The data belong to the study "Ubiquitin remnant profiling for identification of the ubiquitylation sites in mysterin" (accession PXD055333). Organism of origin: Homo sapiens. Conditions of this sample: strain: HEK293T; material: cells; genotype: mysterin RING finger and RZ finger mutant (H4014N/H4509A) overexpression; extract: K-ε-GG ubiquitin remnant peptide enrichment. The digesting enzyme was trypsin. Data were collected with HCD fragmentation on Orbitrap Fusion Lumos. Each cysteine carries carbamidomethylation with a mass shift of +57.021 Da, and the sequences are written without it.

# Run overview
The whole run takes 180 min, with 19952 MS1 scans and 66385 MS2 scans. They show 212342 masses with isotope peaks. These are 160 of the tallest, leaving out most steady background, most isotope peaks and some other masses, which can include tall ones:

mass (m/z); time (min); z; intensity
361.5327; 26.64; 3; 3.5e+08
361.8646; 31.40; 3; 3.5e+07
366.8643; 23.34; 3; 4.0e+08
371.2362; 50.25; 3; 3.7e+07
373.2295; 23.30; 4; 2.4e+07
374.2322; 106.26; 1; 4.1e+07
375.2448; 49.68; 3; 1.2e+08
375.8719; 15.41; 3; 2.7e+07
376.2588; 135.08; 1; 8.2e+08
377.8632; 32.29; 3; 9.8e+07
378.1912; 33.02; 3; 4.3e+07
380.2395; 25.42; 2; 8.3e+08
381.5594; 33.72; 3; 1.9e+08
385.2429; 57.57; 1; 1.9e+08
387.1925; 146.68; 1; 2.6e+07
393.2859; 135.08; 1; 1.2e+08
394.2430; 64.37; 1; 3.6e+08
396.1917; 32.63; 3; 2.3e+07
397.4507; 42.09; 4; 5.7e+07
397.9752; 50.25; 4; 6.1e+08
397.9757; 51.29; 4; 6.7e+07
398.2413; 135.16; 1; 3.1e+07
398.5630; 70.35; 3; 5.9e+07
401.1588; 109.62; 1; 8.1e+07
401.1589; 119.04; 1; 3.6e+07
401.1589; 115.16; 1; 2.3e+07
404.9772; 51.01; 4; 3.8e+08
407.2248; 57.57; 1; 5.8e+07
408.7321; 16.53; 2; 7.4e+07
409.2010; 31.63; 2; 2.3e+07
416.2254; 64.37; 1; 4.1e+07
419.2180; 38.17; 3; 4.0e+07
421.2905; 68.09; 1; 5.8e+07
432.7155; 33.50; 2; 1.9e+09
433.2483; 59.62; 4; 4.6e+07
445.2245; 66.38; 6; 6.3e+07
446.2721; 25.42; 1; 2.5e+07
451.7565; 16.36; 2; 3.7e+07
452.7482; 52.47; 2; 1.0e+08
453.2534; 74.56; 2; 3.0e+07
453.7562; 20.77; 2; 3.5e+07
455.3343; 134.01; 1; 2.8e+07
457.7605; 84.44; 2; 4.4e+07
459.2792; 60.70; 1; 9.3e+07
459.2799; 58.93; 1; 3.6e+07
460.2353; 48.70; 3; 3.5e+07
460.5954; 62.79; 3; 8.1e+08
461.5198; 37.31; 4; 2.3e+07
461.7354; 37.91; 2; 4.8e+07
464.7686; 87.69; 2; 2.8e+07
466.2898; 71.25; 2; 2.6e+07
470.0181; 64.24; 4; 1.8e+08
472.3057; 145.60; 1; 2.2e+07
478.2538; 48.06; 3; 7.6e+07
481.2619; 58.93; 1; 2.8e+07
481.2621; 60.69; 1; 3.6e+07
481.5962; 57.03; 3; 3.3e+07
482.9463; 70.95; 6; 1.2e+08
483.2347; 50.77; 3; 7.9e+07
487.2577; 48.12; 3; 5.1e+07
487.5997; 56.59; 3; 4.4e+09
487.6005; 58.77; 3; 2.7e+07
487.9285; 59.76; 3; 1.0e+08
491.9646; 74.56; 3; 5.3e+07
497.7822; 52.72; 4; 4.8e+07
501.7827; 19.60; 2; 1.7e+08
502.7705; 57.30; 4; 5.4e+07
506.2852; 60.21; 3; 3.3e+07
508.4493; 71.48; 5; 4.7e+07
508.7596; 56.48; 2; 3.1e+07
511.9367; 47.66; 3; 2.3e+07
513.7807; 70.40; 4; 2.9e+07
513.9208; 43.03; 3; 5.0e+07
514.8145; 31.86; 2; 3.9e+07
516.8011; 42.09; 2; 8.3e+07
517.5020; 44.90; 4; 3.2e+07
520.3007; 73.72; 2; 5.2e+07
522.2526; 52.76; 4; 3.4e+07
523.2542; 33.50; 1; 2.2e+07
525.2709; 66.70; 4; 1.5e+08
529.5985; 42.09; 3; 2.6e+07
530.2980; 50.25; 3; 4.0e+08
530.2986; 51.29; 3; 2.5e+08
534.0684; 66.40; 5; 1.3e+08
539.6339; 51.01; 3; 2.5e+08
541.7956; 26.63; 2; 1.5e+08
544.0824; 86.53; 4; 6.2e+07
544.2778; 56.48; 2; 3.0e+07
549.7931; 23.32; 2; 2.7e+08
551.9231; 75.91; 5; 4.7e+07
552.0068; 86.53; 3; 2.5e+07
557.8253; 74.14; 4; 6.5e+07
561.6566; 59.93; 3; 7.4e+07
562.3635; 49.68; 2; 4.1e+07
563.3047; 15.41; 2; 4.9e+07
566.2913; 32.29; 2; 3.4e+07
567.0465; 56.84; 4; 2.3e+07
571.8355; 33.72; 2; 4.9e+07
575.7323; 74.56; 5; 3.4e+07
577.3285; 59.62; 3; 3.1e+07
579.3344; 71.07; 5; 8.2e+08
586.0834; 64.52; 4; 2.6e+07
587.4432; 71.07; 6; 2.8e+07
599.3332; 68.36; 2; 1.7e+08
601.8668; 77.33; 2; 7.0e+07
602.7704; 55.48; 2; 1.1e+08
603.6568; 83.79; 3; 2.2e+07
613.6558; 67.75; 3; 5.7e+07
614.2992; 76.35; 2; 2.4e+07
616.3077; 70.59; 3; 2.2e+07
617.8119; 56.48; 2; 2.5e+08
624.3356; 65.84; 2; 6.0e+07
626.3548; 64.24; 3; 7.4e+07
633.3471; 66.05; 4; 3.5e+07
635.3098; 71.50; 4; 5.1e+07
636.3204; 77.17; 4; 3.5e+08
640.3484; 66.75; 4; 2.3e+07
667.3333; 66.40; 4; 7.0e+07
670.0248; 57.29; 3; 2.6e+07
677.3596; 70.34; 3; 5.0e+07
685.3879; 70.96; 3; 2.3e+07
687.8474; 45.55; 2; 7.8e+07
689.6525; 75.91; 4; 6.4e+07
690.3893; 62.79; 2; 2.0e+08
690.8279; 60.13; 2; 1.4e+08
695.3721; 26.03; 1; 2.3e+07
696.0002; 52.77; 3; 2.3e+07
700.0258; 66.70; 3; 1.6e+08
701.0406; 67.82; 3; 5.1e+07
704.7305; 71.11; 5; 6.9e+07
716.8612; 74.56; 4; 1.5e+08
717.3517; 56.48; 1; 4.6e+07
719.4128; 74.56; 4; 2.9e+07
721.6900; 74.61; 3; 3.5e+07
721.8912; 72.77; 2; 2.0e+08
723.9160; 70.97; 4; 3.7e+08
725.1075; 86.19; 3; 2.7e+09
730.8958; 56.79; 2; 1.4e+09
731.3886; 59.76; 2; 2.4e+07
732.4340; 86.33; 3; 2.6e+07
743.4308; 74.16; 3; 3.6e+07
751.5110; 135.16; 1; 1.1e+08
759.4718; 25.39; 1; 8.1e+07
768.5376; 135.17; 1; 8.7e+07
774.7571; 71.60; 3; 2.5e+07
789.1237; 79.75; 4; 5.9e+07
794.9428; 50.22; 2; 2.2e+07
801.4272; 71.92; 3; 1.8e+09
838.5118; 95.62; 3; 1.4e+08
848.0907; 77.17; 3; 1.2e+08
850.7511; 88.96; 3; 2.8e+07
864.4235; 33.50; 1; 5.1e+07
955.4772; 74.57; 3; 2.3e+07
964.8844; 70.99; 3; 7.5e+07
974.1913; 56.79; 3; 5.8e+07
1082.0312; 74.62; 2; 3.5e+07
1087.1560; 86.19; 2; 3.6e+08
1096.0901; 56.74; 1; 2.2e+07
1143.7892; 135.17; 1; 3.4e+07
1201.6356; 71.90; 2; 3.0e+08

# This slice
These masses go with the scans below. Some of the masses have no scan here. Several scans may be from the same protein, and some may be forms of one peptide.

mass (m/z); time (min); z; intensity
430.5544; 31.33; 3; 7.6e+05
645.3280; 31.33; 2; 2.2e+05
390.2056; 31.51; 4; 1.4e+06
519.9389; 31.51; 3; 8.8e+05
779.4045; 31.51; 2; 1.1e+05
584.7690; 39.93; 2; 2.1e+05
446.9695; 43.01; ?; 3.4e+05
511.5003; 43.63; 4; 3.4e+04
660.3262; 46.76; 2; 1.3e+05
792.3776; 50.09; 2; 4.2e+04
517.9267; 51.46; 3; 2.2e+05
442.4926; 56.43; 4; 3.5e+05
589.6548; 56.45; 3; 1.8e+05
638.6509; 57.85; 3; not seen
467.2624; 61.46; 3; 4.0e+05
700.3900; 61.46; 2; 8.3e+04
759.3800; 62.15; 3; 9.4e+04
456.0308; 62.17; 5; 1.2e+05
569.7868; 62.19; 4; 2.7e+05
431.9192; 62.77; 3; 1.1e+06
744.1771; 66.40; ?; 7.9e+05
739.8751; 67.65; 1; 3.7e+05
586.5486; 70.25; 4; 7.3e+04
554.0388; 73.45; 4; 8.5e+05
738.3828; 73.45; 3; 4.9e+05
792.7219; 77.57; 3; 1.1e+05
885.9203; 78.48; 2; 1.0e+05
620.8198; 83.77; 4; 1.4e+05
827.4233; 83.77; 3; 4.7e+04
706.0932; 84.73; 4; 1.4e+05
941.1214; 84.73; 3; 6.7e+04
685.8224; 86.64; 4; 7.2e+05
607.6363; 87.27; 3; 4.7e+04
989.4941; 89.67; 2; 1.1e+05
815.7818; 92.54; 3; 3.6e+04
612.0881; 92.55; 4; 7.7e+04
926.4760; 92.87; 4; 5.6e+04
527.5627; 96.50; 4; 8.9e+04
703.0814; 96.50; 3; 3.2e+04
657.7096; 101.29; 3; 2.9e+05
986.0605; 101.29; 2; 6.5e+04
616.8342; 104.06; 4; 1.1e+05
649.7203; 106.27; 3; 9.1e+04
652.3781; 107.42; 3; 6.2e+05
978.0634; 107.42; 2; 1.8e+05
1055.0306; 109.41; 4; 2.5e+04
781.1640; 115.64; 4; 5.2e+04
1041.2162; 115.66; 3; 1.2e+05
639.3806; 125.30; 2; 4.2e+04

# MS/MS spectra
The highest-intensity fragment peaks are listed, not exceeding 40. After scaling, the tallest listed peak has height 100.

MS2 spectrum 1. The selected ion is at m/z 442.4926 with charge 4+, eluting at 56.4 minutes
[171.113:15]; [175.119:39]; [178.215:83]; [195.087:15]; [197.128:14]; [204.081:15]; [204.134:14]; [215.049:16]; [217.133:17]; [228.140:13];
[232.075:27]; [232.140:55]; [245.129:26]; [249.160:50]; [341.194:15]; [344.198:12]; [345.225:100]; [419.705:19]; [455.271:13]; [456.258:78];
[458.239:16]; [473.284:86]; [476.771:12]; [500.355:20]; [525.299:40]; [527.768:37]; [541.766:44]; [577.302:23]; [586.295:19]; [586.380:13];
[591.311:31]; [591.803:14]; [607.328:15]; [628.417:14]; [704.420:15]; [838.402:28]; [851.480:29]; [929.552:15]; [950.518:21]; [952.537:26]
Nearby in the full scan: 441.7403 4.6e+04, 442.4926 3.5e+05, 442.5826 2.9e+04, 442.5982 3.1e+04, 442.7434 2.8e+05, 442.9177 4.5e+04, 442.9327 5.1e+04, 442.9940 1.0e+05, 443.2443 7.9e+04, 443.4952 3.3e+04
Labelled peaks: 175.119 = y1+ +R; 232.140 = y2+ +G; 345.225 = y3+ +L; 473.284 = y4+ +Q; 929.552 = y8+; 232.075 = b2+ +AC; 838.402 = b7+; 419.705 = b7++; 541.766 = b9++ +PF; 455.271 = y4-H2O+; 456.258 = y4-NH3+; 525.299 = y9-NH3++; 204.081 = a2+; 171.113 = int AV; 195.087 = int GH; 217.133 = int PF-CO; 245.129 = int PF; 344.198 = int PFV
Likeliest peptide: ACK(gg)AVGHPFVIQLGR (almost certain)
From: Exportin-1 (XPO1, O14980)

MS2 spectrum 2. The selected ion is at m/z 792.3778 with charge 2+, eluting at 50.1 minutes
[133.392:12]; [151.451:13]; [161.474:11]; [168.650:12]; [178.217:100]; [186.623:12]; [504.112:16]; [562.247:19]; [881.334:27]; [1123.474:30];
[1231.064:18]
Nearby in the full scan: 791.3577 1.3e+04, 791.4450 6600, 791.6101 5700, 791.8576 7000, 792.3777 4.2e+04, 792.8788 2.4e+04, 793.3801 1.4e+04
Labelled peaks: 881.334 = y7+; 1123.474 = y8+ +K(gg); 562.247 = y8++
Likeliest peptide: LSFLK(gg)EDSQSCR (about even)
From: MMS19 nucleotide excision repair protein homolog (MMS19, Q96T76), if the peptide is right

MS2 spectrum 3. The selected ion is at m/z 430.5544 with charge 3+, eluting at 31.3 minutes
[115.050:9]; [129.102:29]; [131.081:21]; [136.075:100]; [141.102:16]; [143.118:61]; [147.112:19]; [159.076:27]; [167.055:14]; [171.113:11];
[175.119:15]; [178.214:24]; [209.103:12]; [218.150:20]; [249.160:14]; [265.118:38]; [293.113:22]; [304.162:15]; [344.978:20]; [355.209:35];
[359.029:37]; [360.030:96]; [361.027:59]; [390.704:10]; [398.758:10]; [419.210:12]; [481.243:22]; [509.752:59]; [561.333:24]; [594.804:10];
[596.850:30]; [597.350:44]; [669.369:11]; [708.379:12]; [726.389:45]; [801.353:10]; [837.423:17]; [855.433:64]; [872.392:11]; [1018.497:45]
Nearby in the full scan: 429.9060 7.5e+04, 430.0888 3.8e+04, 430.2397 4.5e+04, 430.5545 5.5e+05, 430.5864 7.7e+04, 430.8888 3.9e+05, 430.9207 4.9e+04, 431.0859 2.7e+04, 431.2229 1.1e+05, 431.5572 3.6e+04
Labelled peaks: 147.112 = y1+ +K; 218.150 = y2+ +A; 355.209 = y3+ +H; 597.350 = y4+ +K(gg); 726.389 = y5+ +E; 855.433 = y6+ +E; 1018.497 = y7+ +Y; 509.752 = y7++; 594.804 = y9++ +GI; 159.076 = b2+ +TG; 129.102 = y1-H2O+; 708.379 = y5-H2O+; 837.423 = y6-H2O+; 131.081 = a2+; 143.118 = int GI-CO; 171.113 = int GI; 209.103 = int HA; 265.118 = int YE-CO; 293.113 = int YE; 136.075 = imm(Y)
Likeliest peptide: TGIYEEK(gg)HAK (almost certain)
From: Calnexin (CANX, P27824)

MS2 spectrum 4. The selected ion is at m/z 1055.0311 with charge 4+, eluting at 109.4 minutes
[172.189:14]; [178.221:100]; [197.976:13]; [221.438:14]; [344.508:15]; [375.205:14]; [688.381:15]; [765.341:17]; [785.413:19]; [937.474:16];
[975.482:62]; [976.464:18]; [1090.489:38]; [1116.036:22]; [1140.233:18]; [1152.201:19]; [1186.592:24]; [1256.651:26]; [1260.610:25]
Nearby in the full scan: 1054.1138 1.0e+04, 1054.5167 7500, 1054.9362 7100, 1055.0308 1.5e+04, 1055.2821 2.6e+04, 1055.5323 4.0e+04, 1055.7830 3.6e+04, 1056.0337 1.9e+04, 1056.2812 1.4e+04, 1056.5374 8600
Labelled peaks: 765.341 = y7+; 975.482 = y9+ +PL; 1090.489 = y10+ +D; 1260.610 = y12+ +GL; 1116.036 = y20++; 1256.651 = b11+; 937.474 = b16++
Likeliest peptide: DKLLCSQLQVADFLQNILAQEDTAK(gg)GLDPLASEDTSR (about even)
From: Outer kinetochore KNL1 complex subunit ZWINT (ZWINT, O95229), if the peptide is right

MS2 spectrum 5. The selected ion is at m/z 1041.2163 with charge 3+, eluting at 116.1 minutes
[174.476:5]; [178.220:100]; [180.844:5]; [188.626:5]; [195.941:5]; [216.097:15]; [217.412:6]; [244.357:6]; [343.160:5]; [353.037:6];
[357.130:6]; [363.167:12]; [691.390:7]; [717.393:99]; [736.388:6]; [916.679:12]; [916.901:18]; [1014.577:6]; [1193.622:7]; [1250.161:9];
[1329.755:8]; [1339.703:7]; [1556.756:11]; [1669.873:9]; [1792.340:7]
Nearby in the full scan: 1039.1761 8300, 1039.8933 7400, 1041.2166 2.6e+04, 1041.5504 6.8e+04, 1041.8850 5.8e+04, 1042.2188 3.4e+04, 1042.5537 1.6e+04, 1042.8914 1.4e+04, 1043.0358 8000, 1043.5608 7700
Labelled peaks: 717.393 = y6+; 1329.755 = y12+; 1193.622 = y21++; 1250.161 = y22++ +L; 216.097 = b2+ +TN; 363.167 = b3+ +F
Likeliest peptide: TNFFLLLQAVNSHCFPAFLAIPPTQFK (about even)
From: Exportin-1 (XPO1, O14980), if the peptide is right

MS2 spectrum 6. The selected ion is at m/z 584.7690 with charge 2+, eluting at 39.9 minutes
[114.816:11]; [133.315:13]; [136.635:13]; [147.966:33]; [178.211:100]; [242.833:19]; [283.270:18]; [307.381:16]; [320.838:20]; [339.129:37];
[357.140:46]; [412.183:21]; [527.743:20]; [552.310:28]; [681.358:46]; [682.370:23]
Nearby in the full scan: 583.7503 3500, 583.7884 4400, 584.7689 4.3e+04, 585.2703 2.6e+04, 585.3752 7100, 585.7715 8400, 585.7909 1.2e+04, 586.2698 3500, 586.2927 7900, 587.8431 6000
Labelled peaks: 552.310 = y3+ +YK(gg)K; 681.358 = y4+ +E; 357.140 = b4+; 339.129 = b4-H2O+
Likeliest peptide: (pyro)-QTSGMEYK(gg)K (about even); alternatively (pyro)-QTSGMEYKK(gg) (less likely)
From: Calnexin (CANX, P27824)

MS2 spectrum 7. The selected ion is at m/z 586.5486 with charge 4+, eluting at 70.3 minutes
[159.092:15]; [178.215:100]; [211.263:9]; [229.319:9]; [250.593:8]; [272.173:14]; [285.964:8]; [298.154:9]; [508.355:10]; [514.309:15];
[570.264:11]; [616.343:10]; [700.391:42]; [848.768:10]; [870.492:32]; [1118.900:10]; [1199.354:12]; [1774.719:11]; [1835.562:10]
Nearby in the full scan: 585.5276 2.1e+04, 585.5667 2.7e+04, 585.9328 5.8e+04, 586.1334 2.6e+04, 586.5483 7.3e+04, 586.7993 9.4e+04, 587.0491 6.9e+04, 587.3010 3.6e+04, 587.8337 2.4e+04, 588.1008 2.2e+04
Labelled peaks: 272.173 = y2+ +PR; 514.309 = y3+ +K(gg); 700.391 = y4+ +W; 870.492 = y6+ +GI; 298.154 = b2-NH3+; 570.264 = int PPM(ox)ID; 159.092 = imm(W)
Likeliest peptide: WKPPM(ox)IDNPSYQGIWK(gg)PR (about even)
From: Calnexin (CANX, P27824), if the peptide is right

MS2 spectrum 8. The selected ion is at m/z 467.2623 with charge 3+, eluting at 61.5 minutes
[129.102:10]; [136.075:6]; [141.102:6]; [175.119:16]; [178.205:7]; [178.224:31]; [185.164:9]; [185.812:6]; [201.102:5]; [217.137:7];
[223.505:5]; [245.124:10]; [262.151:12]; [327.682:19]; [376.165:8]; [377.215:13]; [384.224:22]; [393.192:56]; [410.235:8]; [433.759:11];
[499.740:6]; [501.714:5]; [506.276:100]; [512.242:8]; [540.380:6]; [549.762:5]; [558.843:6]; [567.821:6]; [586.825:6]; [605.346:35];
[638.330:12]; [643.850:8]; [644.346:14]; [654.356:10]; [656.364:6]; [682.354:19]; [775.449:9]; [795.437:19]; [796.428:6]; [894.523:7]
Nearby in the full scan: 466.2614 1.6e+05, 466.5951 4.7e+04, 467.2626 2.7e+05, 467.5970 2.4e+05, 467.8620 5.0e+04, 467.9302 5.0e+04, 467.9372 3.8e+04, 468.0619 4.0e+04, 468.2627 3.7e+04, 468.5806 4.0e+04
Labelled peaks: 175.119 = y1+ +R; 262.151 = y2+ +S; 393.192 = y3+ +M; 506.276 = y4+ +L; 605.346 = y5+ +V; 775.449 = y7+ +GL; 643.850 = y11++; 682.354 = b6+; 795.437 = b7+ +L; 245.124 = y2-NH3+; 376.165 = y3-NH3+; 654.356 = a6+
Likeliest peptide: LPGDK(gg)GLVLMSR (almost certain)
From: Calnexin (CANX, P27824)

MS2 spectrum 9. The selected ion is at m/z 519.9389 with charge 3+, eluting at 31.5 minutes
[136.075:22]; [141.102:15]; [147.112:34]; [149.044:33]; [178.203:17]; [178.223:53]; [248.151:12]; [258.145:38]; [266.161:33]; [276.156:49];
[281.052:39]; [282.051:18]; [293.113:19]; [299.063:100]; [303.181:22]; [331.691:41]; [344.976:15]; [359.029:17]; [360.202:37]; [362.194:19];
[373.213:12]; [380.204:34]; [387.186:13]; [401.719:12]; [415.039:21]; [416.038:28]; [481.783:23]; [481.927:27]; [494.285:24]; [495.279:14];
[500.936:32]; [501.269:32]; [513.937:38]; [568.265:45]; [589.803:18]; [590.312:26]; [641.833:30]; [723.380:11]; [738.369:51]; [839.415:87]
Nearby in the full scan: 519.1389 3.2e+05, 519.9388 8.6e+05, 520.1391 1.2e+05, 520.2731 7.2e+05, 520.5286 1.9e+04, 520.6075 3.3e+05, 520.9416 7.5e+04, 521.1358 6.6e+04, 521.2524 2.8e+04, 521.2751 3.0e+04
Labelled peaks: 147.112 = y1+ +K; 276.156 = y2+ +E; 568.265 = y4+ +YE; 738.369 = y6+ +GI; 839.415 = y7+ +T; 589.803 = y9++ +PK(gg); 266.161 = b2+ +HK; 380.204 = b3+ +N; 360.202 = b5++ +PK(gg); 641.833 = b10++; 258.145 = y2-H2O+; 387.186 = y3-H2O+; 248.151 = b2-H2O+; 362.194 = b3-H2O+; 401.719 = b6-H2O++; 513.937 = precursor-H2O+++; 293.113 = int YE; 136.075 = imm(Y)
Likeliest peptide: HKNPK(gg)TGIYEEK (almost certain)
From: Calnexin (CANX, P27824)

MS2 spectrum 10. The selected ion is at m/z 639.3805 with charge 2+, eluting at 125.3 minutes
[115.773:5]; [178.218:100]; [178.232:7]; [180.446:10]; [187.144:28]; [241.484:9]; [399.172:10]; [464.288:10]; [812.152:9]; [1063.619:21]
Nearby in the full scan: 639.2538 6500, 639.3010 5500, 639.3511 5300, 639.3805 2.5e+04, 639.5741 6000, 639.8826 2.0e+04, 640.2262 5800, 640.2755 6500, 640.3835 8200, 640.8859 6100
Labelled peaks: 464.288 = y4+; 1063.619 = y9+; 187.144 = a2+
Likeliest peptide: TILEMLLGFLK (about even)
From: MMS19 nucleotide excision repair protein homolog (MMS19, Q96T76), if the peptide is right

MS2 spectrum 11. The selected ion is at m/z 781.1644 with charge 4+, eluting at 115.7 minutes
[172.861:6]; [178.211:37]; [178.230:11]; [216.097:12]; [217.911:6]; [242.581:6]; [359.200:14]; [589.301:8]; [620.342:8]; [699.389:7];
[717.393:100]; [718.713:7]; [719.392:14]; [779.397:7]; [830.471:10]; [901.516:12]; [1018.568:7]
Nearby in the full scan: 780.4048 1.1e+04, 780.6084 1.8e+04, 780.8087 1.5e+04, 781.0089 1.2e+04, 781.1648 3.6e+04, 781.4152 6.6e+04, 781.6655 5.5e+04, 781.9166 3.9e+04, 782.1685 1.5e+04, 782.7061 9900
Labelled peaks: 620.342 = y5+; 717.393 = y6+ +P; 359.200 = y6++; 830.471 = y7+ +I; 901.516 = y8+ +A; 216.097 = b2+ +TN; 699.389 = y6-H2O+
Likeliest peptide: TNFFLLLQAVNSHCFPAFLAIPPTQFK (about even)
From: Exportin-1 (XPO1, O14980), if the peptide is right

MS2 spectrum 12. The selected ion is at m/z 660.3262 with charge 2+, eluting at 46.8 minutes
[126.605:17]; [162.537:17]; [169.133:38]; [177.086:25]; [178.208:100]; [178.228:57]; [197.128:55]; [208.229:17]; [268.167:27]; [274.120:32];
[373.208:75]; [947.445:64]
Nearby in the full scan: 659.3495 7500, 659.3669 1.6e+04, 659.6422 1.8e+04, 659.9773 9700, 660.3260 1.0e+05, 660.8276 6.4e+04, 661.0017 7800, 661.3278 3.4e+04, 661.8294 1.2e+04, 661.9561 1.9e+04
Labelled peaks: 177.086 = y2+ +AS; 373.208 = y4+ +PV; 274.120 = b2+ +LC; 947.445 = b7+; 268.167 = int APV
Likeliest peptide: LCQK(gg)TMAPVAS (highly likely)
From: Replication factor C subunit 2 (RFC2, P35250)

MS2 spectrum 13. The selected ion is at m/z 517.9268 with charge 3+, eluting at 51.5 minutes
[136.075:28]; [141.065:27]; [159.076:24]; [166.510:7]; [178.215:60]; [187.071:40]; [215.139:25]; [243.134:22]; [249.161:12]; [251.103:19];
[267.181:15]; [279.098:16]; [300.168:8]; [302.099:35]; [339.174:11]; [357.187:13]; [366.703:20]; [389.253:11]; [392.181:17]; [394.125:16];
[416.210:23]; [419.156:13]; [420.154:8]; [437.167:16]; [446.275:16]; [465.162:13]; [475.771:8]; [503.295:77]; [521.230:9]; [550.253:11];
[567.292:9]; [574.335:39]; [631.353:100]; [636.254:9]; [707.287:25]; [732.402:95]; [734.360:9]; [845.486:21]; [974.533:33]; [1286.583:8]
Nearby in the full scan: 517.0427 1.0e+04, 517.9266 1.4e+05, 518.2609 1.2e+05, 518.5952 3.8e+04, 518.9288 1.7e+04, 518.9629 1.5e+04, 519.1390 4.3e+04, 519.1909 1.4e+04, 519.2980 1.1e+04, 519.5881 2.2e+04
Labelled peaks: 389.253 = y2+ +K(gg)K; 446.275 = y3+ +G; 503.295 = y4+ +G; 574.335 = y5+ +A; 631.353 = y6+ +G; 732.402 = y7+ +T; 366.703 = y7++; 845.486 = y8+ +I; 974.533 = y9+ +E; 187.071 = b2+ +AD; 302.099 = b3+ +D; 465.162 = b4+ +Y; 707.287 = b6+ +IE; 159.076 = a2+; 437.167 = a4+; 215.139 = int IT; 243.134 = int IE; 251.103 = int DY-CO; 279.098 = int DY; 300.168 = int GK(gg); 357.187 = int GGK(gg); 392.181 = int DYI; 394.125 = int DDY; 136.075 = imm(Y)
Likeliest peptide: ADDYIEITGAGGK(gg)K (more likely than not); alternatively ADDYIEITGAGGKK(gg) (less likely)
From: Deoxynucleoside triphosphate triphosphohydrolase SAMHD1 (SAMHD1, Q9Y3Z3)

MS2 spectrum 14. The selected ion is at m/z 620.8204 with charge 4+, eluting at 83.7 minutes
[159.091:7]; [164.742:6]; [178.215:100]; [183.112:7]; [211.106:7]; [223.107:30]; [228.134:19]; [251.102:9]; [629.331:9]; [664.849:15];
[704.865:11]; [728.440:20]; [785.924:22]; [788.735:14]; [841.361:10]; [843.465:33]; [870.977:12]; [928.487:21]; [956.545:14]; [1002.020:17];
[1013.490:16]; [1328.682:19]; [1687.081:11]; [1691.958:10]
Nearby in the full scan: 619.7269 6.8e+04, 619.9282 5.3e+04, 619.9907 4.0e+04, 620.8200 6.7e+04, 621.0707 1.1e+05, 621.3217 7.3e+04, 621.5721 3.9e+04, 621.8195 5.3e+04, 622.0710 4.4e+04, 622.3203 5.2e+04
Labelled peaks: 728.440 = y6+; 843.465 = y7+ +D; 956.545 = y8+ +L; 629.331 = y10++ +DW; 1328.682 = y11+ +A; 664.849 = y11++; 785.924 = y12++ +K(gg); 870.977 = y14++ +GI; 928.487 = y15++ +D; 1002.020 = y16++ +F; 228.134 = b2+ +VQ; 211.106 = b2-NH3+; 223.107 = int SY-CO; 251.102 = int SY; 159.091 = imm(W)
Likeliest peptide: VQSYFDGIK(gg)ADWLDSIRPQK (almost certain)
From: Presenilin-associated rhomboid-like protein, mitochondrial (PARL, Q9H300)

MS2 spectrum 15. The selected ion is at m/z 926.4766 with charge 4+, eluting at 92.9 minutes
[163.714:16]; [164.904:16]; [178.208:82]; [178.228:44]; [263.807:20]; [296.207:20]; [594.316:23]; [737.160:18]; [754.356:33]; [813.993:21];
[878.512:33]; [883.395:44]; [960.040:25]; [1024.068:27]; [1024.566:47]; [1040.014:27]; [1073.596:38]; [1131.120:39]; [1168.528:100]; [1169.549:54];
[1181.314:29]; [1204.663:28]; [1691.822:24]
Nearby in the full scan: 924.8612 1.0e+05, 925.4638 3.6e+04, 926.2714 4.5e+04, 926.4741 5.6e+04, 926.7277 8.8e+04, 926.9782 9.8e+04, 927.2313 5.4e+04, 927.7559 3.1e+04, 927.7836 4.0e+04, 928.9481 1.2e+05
Labelled peaks: 594.316 = y6+; 754.356 = y7+ +C; 883.395 = y8+ +E; 1168.528 = y11+ +N(deam)GI; 1204.663 = b10+; 813.993 = b14++; 1024.068 = b17++ +QYE; 1073.596 = b18++ +V; 1024.566 = b17++ 13C
Likeliest peptide: LNKPFLFDTKPLIVQYEVNFQN(deam)GIECGGAYVK (about even); alternatively LN(deam)KPFLFDTKPLIVQYEVNFQNGIECGGAYVK (less likely); alternatively LNKPFLFDTKPLIVQ(deam)YEVNFQNGIECGGAYVK (less likely)
From: Calnexin (CANX, P27824)

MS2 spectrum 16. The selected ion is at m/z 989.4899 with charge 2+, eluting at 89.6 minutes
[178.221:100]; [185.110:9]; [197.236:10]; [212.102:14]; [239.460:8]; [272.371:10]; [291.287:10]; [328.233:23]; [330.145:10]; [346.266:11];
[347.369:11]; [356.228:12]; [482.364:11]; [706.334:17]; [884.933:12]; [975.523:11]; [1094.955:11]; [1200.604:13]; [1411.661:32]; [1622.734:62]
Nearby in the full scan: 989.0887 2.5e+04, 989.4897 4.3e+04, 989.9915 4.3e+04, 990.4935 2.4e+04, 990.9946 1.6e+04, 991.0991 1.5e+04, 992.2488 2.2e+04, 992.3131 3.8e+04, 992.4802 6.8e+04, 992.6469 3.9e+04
Labelled peaks: 1411.661 = y11+; 706.334 = y11++; 1622.734 = y13+ +PN; 356.228 = b2+ +K(gg)I; 328.233 = a2+
Likeliest peptide: K(gg)IPNPDFFEDLEPFR (about even)
From: Calnexin (CANX, P27824), if the peptide is right

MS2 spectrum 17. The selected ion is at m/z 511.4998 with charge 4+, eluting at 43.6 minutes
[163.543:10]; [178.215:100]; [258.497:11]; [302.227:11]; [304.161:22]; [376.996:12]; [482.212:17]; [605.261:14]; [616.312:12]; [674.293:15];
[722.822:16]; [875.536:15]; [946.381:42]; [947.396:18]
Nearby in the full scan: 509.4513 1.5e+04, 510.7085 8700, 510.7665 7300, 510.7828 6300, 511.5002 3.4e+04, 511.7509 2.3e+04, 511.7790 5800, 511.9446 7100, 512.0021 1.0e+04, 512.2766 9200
Labelled peaks: 304.161 = y2+ +ER; 605.261 = y4+ +WD; 946.381 = y7+ +PED; 674.293 = y11++; 722.822 = y12++ +P; 482.212 = y12+++
Likeliest peptide: K(gg)IKDPDASKPEDWDER (about even); alternatively KIK(gg)DPDASKPEDWDER (less likely)
From: Calreticulin (CALR, P27797)

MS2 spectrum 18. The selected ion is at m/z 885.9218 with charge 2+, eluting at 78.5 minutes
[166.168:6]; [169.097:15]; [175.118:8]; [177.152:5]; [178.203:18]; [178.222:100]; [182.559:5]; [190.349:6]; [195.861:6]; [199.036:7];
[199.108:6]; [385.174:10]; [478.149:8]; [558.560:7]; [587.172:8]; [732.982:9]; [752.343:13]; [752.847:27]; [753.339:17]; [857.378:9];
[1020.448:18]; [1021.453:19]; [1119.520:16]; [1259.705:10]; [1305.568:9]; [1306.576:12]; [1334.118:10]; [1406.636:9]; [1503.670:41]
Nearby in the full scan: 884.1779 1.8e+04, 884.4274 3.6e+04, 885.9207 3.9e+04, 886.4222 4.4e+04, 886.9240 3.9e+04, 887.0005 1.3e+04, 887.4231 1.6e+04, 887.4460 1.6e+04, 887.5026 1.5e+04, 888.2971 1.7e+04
Labelled peaks: 175.118 = y1+ +R; 857.378 = y7+; 1020.448 = y8+ +Y; 1119.520 = y9+ +V; 1305.568 = y11+ +GE; 1406.636 = y12+ +T; 1503.670 = y13+ +P; 752.343 = y13++; 169.097 = b2+ +AP; 385.174 = int PTGE; 1021.453 = y8+ 13C; 1306.576 = y11+ 13C
Likeliest peptide: APVPTGEVYFADSFDR (almost certain)
From: Calnexin (CANX, P27824)

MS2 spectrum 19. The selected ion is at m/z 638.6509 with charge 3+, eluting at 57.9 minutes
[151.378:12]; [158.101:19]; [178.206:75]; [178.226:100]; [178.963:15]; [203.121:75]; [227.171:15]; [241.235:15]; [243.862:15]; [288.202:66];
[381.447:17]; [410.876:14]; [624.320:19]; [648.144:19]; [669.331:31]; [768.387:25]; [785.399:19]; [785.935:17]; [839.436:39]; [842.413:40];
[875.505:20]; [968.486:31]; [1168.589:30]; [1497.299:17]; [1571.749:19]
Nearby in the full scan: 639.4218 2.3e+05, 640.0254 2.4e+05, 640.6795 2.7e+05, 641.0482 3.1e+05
Labelled peaks: 288.202 = y2+ +IR; 669.331 = y5+ +HED; 768.387 = y6+ +V; 839.436 = y7+ +A; 968.486 = y8+ +E; 1168.589 = y10+ +SI; 842.413 = y14++; 203.121 = a2+
Likeliest peptide: MVDASK(gg)SIEAVHEDIR (highly likely)
From: Thymidylate kinase (DTYMK, P23919)

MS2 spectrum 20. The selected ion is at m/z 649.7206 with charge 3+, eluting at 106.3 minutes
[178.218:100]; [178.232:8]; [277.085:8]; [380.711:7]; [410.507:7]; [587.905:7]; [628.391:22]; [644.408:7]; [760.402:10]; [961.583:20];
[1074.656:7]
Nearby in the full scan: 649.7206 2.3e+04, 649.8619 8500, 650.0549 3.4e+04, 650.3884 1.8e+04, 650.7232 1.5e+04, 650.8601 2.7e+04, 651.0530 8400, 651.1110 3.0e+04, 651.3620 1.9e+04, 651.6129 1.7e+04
Labelled peaks: 644.408 = y5+; 961.583 = y8+ +GFL; 1074.656 = y9+ +L; 760.402 = b6+; 380.711 = b6++; 628.391 = precursor-CH4SO+++
Likeliest peptide: RTILEM(ox)LLGFLKLQQK (highly likely)
From: MMS19 nucleotide excision repair protein homolog (MMS19, Q96T76)

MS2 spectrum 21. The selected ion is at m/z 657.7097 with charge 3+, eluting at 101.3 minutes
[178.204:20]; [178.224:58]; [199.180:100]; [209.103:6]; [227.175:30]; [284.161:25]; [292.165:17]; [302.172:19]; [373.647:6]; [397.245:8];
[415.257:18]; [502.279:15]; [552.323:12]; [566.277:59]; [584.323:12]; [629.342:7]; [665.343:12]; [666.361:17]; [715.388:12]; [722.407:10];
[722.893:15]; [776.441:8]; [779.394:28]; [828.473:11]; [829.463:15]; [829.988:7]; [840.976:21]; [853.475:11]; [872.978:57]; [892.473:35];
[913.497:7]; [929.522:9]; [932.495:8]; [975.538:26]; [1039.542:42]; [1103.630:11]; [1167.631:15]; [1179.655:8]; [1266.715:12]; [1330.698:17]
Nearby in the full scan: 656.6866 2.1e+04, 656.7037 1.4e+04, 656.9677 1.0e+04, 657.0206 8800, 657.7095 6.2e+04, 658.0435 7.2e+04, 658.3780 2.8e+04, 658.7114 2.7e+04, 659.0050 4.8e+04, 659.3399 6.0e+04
Labelled peaks: 566.277 = y4+; 665.343 = y5+ +V; 779.394 = y6+ +N; 892.473 = y7+ +L; 1039.542 = y8+ +F; 1167.631 = y9+ +K; 584.323 = y9++; 1330.698 = y10+ +Y; 829.463 = y13++ +TLI; 872.978 = y14++ +S; 929.522 = y15++ +I; 227.175 = b2+ +LI; 415.257 = b4+ +ST; 502.279 = y4-CH4SO+; 715.388 = y6-CH4SO+; 828.473 = y7-CH4SO+; 975.538 = y8-CH4SO+; 552.323 = y9-CH4SO++; 840.976 = y14-CH4SO++; 397.245 = b4-H2O+; 199.180 = a2+; 284.161 = int IST-H2O; 292.165 = int YK; 302.172 = int IST
Likeliest peptide: LISTLIYKFLNVPM(ox)FR (almost certain)
From: Exportin-1 (XPO1, O14980)

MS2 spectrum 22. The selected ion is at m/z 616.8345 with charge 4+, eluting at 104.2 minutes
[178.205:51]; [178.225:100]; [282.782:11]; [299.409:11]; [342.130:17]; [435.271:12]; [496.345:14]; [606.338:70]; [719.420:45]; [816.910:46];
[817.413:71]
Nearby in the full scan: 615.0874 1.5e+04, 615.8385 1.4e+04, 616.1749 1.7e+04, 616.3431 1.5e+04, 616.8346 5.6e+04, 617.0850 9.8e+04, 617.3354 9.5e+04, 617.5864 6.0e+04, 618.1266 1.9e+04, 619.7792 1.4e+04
Labelled peaks: 606.338 = y5+; 719.420 = y6+ +I; 435.271 = b4+; 816.910 = b14++; 342.130 = int PED; 817.413 = b14++ 13C
Likeliest peptide: ILAHLWHLGYSPEDIIGNIFR (about even)
From: Replication factor C subunit 2 (RFC2, P35250), if the peptide is right

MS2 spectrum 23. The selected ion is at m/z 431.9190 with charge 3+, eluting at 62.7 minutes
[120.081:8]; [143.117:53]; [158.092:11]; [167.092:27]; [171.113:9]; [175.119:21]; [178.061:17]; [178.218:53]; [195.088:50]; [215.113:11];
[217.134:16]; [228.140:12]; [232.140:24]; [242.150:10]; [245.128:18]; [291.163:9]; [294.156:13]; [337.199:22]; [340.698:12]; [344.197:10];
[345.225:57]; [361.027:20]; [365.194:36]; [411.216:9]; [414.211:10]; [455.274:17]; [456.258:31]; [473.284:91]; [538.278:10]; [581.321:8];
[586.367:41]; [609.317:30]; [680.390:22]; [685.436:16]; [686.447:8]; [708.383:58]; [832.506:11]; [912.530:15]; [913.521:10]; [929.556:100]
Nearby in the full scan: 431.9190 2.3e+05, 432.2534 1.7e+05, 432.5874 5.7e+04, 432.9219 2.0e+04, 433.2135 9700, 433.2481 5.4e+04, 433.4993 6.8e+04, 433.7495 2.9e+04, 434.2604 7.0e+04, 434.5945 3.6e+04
Compared with scan 1, this peptide measures about 473.21 Da lighter. Recurring here: that scan's y1+, y2+, y3+, y4+ and y8+. Shifted by that mass: scan 1's b7+ to 365.194 (b4+ here).
Labelled peaks: 175.119 = y1+ +R; 232.140 = y2+ +G; 345.225 = y3+ +L; 473.284 = y4+ +Q; 586.367 = y5+ +I; 685.436 = y6+ +V; 832.506 = y7+ +F; 929.556 = y8+ +P; 171.113 = b2+ +AV; 365.194 = b4+ +GH; 609.317 = b6+ +PF; 708.383 = b7+ +V; 158.092 = y1-NH3+; 215.113 = y2-NH3+; 455.274 = y4-H2O+; 456.258 = y4-NH3+; 912.530 = y8-NH3+; 143.117 = a2+; 337.199 = a4+; 581.321 = a6+; 680.390 = a7+; 167.092 = int GH-CO; 195.088 = int GH; 217.134 = int PF-CO; 242.150 = int IQ; 245.128 = int PF; 294.156 = int VGH; 344.197 = int PFV; 120.081 = imm(F)
Likeliest peptide: AVGHPFVIQLGR (almost certain)
From: Exportin-1 (XPO1, O14980)

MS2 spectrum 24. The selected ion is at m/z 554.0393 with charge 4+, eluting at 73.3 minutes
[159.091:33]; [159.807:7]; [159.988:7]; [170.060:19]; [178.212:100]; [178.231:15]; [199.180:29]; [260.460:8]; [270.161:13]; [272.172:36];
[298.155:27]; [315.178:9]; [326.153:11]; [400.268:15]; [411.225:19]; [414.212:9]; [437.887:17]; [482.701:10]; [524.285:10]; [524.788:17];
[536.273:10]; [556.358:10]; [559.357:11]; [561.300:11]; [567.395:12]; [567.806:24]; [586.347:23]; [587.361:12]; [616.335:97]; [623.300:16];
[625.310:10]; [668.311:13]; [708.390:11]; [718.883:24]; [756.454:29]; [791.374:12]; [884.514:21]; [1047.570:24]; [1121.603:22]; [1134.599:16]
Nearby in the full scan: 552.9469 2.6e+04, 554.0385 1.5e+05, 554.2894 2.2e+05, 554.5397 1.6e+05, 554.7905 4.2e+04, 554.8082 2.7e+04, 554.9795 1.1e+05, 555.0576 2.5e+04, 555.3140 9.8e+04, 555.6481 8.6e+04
Labelled peaks: 272.172 = y2+ +PR; 400.268 = y3+ +K; 586.347 = y4+ +W; 756.454 = y6+ +GI; 884.514 = y7+ +Q; 1047.570 = y8+ +Y; 524.285 = y8++; 1134.599 = y9+ +S; 567.806 = y9++; 616.335 = y10++ +P; 411.225 = y10+++; 315.178 = b2+ +WK; 298.155 = b2-NH3+; 623.300 = b5-NH3+; 326.153 = int PPM; 668.311 = int PPMIDN; 159.091 = imm(W)
Likeliest peptide: WKPPMIDNPSYQGIWKPR (almost certain)
From: Calnexin (CANX, P27824)

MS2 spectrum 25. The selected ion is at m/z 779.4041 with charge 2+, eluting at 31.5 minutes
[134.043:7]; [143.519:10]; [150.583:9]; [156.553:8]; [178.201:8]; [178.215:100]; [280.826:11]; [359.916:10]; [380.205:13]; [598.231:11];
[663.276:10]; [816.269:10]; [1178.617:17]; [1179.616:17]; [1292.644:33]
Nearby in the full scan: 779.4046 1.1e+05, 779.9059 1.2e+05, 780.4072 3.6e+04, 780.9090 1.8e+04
Labelled peaks: 1178.617 = y9+; 1292.644 = y10+ +N; 380.205 = b3+ +HKN; 1179.616 = y9+ 13C
Likeliest peptide: HKNPK(gg)TGIYEEK (about even); alternatively HKNPKTGIYEEK(gg) (less likely); alternatively HK(gg)NPKTGIYEEK (less likely)
From: Calnexin (CANX, P27824), if the peptide is right

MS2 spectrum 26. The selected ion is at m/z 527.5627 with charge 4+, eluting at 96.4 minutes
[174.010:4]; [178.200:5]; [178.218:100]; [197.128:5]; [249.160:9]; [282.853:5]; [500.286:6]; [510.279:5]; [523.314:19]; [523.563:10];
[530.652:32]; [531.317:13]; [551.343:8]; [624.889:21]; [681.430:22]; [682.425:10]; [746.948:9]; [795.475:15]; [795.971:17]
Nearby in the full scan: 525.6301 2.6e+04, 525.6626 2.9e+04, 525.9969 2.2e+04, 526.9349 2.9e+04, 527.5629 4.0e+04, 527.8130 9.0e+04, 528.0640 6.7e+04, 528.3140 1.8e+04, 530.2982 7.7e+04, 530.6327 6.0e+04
Labelled peaks: 551.343 = y9++; 624.889 = y10++ +F; 681.430 = y11++ +L; 746.948 = y12++ +M; 795.475 = y13++ +P; 530.652 = y13+++; 500.286 = b4-H2O+; 523.314 = precursor-NH3++++; 523.563 = precursor-NH3++++ 13C; 795.971 = y13++ 13C
Likeliest peptide: QLYLPMLFKVRLLMVSR (highly likely)
From: Exportin-1 (XPO1, O14980)

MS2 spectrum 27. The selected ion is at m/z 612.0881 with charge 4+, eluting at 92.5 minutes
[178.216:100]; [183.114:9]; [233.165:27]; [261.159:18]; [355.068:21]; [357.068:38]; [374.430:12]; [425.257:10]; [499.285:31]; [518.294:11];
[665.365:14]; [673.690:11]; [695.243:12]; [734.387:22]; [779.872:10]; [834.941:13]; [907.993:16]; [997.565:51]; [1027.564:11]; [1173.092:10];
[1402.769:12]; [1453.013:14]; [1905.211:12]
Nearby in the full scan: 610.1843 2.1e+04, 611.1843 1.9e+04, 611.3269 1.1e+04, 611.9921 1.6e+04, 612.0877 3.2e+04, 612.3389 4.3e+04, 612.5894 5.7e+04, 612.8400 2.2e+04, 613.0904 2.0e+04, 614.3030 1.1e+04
Labelled peaks: 425.257 = y3+ +HLR; 997.565 = y8+; 499.285 = y8++; 734.387 = y12++; 907.993 = y15++ +FSL; 261.159 = b2+ +LF; 518.294 = b5+ +VTG; 665.365 = y5-NH3+; 233.165 = a2+
Likeliest peptide: LFVTGLFSLNQDIPAFKEHLR (highly likely)
From: Exportin-1 (XPO1, O14980)

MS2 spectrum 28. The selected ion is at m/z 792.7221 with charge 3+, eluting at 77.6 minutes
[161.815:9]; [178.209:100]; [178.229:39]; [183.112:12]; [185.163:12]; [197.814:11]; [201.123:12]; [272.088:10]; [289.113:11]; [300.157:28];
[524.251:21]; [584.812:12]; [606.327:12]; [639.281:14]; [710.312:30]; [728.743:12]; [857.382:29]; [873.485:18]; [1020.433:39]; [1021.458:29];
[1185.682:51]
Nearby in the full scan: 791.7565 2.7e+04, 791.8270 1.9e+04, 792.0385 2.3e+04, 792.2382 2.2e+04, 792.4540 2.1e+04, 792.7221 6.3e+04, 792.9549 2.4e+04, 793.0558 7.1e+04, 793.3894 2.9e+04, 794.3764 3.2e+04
Labelled peaks: 524.251 = y4+; 639.281 = y5+ +D; 710.312 = y6+ +A; 857.382 = y7+ +F; 1020.433 = y8+ +Y; 201.123 = b2+ +VT; 606.327 = b4+ +YK(gg); 873.485 = b7+ +APV; 183.112 = b2-H2O+
Likeliest peptide: VTYK(gg)APVPTGEVYFADSFDR (highly likely)
From: Calnexin (CANX, P27824)

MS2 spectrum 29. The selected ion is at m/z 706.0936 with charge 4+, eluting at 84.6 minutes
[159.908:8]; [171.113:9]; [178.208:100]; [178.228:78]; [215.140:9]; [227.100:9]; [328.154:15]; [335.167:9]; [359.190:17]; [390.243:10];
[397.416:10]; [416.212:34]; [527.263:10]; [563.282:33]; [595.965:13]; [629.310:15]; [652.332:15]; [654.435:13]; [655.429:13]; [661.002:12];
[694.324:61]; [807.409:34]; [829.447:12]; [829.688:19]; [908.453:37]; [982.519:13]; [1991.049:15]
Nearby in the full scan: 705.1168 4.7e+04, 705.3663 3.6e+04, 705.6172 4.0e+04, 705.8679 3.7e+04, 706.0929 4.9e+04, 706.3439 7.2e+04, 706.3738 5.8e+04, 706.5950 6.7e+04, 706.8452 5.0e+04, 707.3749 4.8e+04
Labelled peaks: 359.190 = y3+ +PDK; 416.212 = y4+ +G; 563.282 = y5+ +F; 694.324 = y6+ +M; 807.409 = y7+ +I; 908.453 = y8+ +T; 328.154 = b3+ +TPE; 527.263 = y9-H2O++; 171.113 = a2+; 215.140 = int TI
Likeliest peptide: TPELNLDQFHDK(gg)TPYTIMFGPDK (highly likely)
From: Calnexin (CANX, P27824)

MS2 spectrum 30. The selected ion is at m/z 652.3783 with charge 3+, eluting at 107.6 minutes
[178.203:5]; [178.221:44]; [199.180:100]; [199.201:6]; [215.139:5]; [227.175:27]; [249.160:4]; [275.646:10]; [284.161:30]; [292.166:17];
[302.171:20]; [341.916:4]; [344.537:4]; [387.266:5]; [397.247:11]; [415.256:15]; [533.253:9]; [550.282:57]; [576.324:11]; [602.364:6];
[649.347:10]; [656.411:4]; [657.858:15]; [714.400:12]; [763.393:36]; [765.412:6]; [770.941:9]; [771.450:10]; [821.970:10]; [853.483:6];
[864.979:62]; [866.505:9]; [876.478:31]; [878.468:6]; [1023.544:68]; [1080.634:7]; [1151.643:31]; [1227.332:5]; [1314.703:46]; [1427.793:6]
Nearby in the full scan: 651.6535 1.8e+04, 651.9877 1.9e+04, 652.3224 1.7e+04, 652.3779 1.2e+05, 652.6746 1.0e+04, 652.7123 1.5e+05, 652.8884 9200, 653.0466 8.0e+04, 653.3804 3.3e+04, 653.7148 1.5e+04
Relative to scan 21, the neutral mass is about 15.99 Da lighter. The peaks in common include that scan's b2+ and b4+. Shifted by that mass: scan 21's y4+ to 550.282, y5+ to 649.347, y6+ to 763.393, y7+ to 876.478, y8+ to 1023.544.
Labelled peaks: 550.282 = y4+; 275.646 = y4++; 649.347 = y5+ +V; 763.393 = y6+ +N; 876.478 = y7+ +L; 1023.544 = y8+ +F; 1151.643 = y9+ +K; 576.324 = y9++; 1314.703 = y10+ +Y; 657.858 = y10++; 1427.793 = y11+ +I; 714.400 = y11++; 770.941 = y12++ +L; 864.979 = y14++ +ST; 227.175 = b2+ +LI; 415.256 = b4+ +ST; 533.253 = y4-NH3+; 397.247 = b4-H2O+; 199.180 = a2+; 215.139 = int TL; 284.161 = int IST-H2O; 292.166 = int YK; 302.171 = int IST; 771.450 = y12++ 13C
Likeliest peptide: LISTLIYKFLNVPMFR (almost certain)
From: Exportin-1 (XPO1, O14980)

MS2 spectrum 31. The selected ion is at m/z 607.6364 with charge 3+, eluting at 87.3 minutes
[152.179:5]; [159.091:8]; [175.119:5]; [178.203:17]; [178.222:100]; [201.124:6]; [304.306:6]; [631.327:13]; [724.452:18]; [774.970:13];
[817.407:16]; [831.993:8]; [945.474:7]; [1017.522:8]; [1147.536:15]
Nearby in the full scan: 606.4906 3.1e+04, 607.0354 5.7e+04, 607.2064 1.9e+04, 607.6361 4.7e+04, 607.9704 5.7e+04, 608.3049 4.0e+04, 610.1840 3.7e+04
Labelled peaks: 175.119 = y1+ +R; 631.327 = y5+; 817.407 = y6+ +W; 945.474 = y7+ +Q; 1147.536 = y9+ +MA; 159.091 = imm(W)
Likeliest peptide: QLSLTMMAQWTHFAR (highly likely)
From: Carboxylesterase 3 (CES3, Q6UWW8)

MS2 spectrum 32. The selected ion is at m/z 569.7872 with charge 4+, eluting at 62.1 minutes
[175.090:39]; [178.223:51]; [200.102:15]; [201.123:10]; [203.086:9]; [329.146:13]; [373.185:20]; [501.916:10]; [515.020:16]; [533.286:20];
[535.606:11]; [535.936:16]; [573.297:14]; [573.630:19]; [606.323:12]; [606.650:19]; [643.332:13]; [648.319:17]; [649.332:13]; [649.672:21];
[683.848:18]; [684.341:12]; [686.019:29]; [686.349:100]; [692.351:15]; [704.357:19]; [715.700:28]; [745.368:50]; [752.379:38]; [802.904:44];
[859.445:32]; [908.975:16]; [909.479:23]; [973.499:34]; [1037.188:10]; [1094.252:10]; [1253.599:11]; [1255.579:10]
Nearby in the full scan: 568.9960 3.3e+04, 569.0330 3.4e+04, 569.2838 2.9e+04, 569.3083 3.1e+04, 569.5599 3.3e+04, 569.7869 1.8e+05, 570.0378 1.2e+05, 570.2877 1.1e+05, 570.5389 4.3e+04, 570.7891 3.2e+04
Labelled peaks: 533.286 = y4+; 648.319 = y5+ +D; 745.368 = y6+ +P; 373.185 = y6++; 1253.599 = y9+ +K(gg)EH; 683.848 = y10++ +L; 752.379 = y11++ +H; 501.916 = y11+++; 802.904 = y12++ +T; 535.606 = y12+++; 859.445 = y13++ +L; 573.297 = y13+++; 908.975 = y14++ +V; 606.323 = y14+++; 973.499 = y15++ +E; 649.332 = y15+++; 715.700 = y17+++ +AQ; 203.086 = b2+ +MA; 175.090 = a2+; 200.102 = int AQ; 329.146 = int AQE; 535.936 = y12+++ 13C; 573.630 = y13+++ 13C; 649.672 = y15+++ 13C; 909.479 = y14++ 13C
Likeliest peptide: MAQEVLTHLK(gg)EHPDAWTR (almost certain)
From: Exportin-1 (XPO1, O14980)

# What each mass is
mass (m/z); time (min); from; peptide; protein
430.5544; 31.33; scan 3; TGIYEEK(gg)HAK; CANX
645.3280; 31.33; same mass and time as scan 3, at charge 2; TGIYEEK(gg)HAK; CANX
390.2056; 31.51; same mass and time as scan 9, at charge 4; HKNPK(gg)TGIYEEK; CANX
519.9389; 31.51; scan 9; HKNPK(gg)TGIYEEK; CANX
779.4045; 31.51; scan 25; HKNPK(gg)TGIYEEK (only a guess); CANX, if the peptide is right
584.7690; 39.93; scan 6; (pyro)-QTSGMEYK(gg)K (site uncertain); CANX
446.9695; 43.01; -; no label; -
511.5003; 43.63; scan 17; K(gg)IKDPDASKPEDWDER (site uncertain); CALR
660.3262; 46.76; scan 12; LCQK(gg)TMAPVAS; RFC2
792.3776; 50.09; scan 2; LSFLK(gg)EDSQSCR (uncertain); MMS19, if the peptide is right
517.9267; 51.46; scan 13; ADDYIEITGAGGK(gg)K (site uncertain); SAMHD1
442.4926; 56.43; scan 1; ACK(gg)AVGHPFVIQLGR; XPO1
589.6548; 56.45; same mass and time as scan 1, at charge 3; ACK(gg)AVGHPFVIQLGR; XPO1
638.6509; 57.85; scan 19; MVDASK(gg)SIEAVHEDIR; DTYMK
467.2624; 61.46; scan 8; LPGDK(gg)GLVLMSR; CANX
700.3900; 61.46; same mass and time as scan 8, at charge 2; LPGDK(gg)GLVLMSR; CANX
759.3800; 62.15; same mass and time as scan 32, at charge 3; MAQEVLTHLK(gg)EHPDAWTR; XPO1
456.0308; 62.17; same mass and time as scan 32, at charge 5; MAQEVLTHLK(gg)EHPDAWTR; XPO1
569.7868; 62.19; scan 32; MAQEVLTHLK(gg)EHPDAWTR; XPO1
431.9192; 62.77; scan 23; AVGHPFVIQLGR; XPO1
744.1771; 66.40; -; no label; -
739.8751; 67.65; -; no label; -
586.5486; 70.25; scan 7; WKPPM(ox)IDNPSYQGIWK(gg)PR (uncertain); CANX, if the peptide is right
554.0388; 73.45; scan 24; WKPPMIDNPSYQGIWKPR; CANX
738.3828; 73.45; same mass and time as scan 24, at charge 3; WKPPMIDNPSYQGIWKPR; CANX
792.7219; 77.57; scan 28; VTYK(gg)APVPTGEVYFADSFDR; CANX
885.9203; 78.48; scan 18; APVPTGEVYFADSFDR; CANX
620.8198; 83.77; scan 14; VQSYFDGIK(gg)ADWLDSIRPQK; PARL
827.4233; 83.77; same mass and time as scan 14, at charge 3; VQSYFDGIK(gg)ADWLDSIRPQK; PARL
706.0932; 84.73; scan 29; TPELNLDQFHDK(gg)TPYTIMFGPDK; CANX
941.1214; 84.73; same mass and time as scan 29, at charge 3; TPELNLDQFHDK(gg)TPYTIMFGPDK; CANX
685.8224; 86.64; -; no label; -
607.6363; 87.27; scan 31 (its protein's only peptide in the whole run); QLSLTMMAQWTHFAR; CES3 (rests on one peptide)
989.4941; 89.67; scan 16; K(gg)IPNPDFFEDLEPFR (uncertain); CANX, if the peptide is right
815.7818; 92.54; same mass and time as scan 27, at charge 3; LFVTGLFSLNQDIPAFKEHLR; XPO1
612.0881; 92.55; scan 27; LFVTGLFSLNQDIPAFKEHLR; XPO1
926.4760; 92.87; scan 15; LNKPFLFDTKPLIVQYEVNFQN(deam)GIECGGAYVK (site uncertain); CANX
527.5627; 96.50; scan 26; QLYLPMLFKVRLLMVSR; XPO1
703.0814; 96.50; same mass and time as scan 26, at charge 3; QLYLPMLFKVRLLMVSR; XPO1
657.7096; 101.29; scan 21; LISTLIYKFLNVPM(ox)FR; XPO1
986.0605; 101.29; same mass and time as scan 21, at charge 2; LISTLIYKFLNVPM(ox)FR; XPO1
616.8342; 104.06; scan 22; ILAHLWHLGYSPEDIIGNIFR (uncertain); RFC2, if the peptide is right
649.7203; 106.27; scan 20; RTILEM(ox)LLGFLKLQQK; MMS19
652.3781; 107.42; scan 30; LISTLIYKFLNVPMFR; XPO1
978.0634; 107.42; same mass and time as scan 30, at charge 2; LISTLIYKFLNVPMFR; XPO1
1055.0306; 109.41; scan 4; DKLLCSQLQVADFLQNILAQEDTAK(gg)GLDPLASEDTSR (uncertain); ZWINT, if the peptide is right
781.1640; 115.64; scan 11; TNFFLLLQAVNSHCFPAFLAIPPTQFK (uncertain); XPO1, if the peptide is right
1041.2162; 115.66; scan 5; TNFFLLLQAVNSHCFPAFLAIPPTQFK (uncertain); XPO1, if the peptide is right
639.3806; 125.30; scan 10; TILEMLLGFLK (uncertain); MMS19, if the peptide is right

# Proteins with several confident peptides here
- Scans 1, 21, 23, 26, 27, 30 and 32: 6 peptides of Exportin-1 (XPO1, O14980). These scans cover residues 45-62, 246-261, 407-423, 698-712 and 996-1016 of its 1071 residues. Scans 5 and 11 may belong here too.
- Scans 3, 6, 8, 9, 15, 18, 24, 28 and 29: 9 peptides of Calnexin (CANX, P27824). These scans cover residues 58-77, 114-125, 135-166, 171-193, 206-220, 383-400 and 508-516 of its 592 residues. Scans 7, 16 and 25 may belong here too.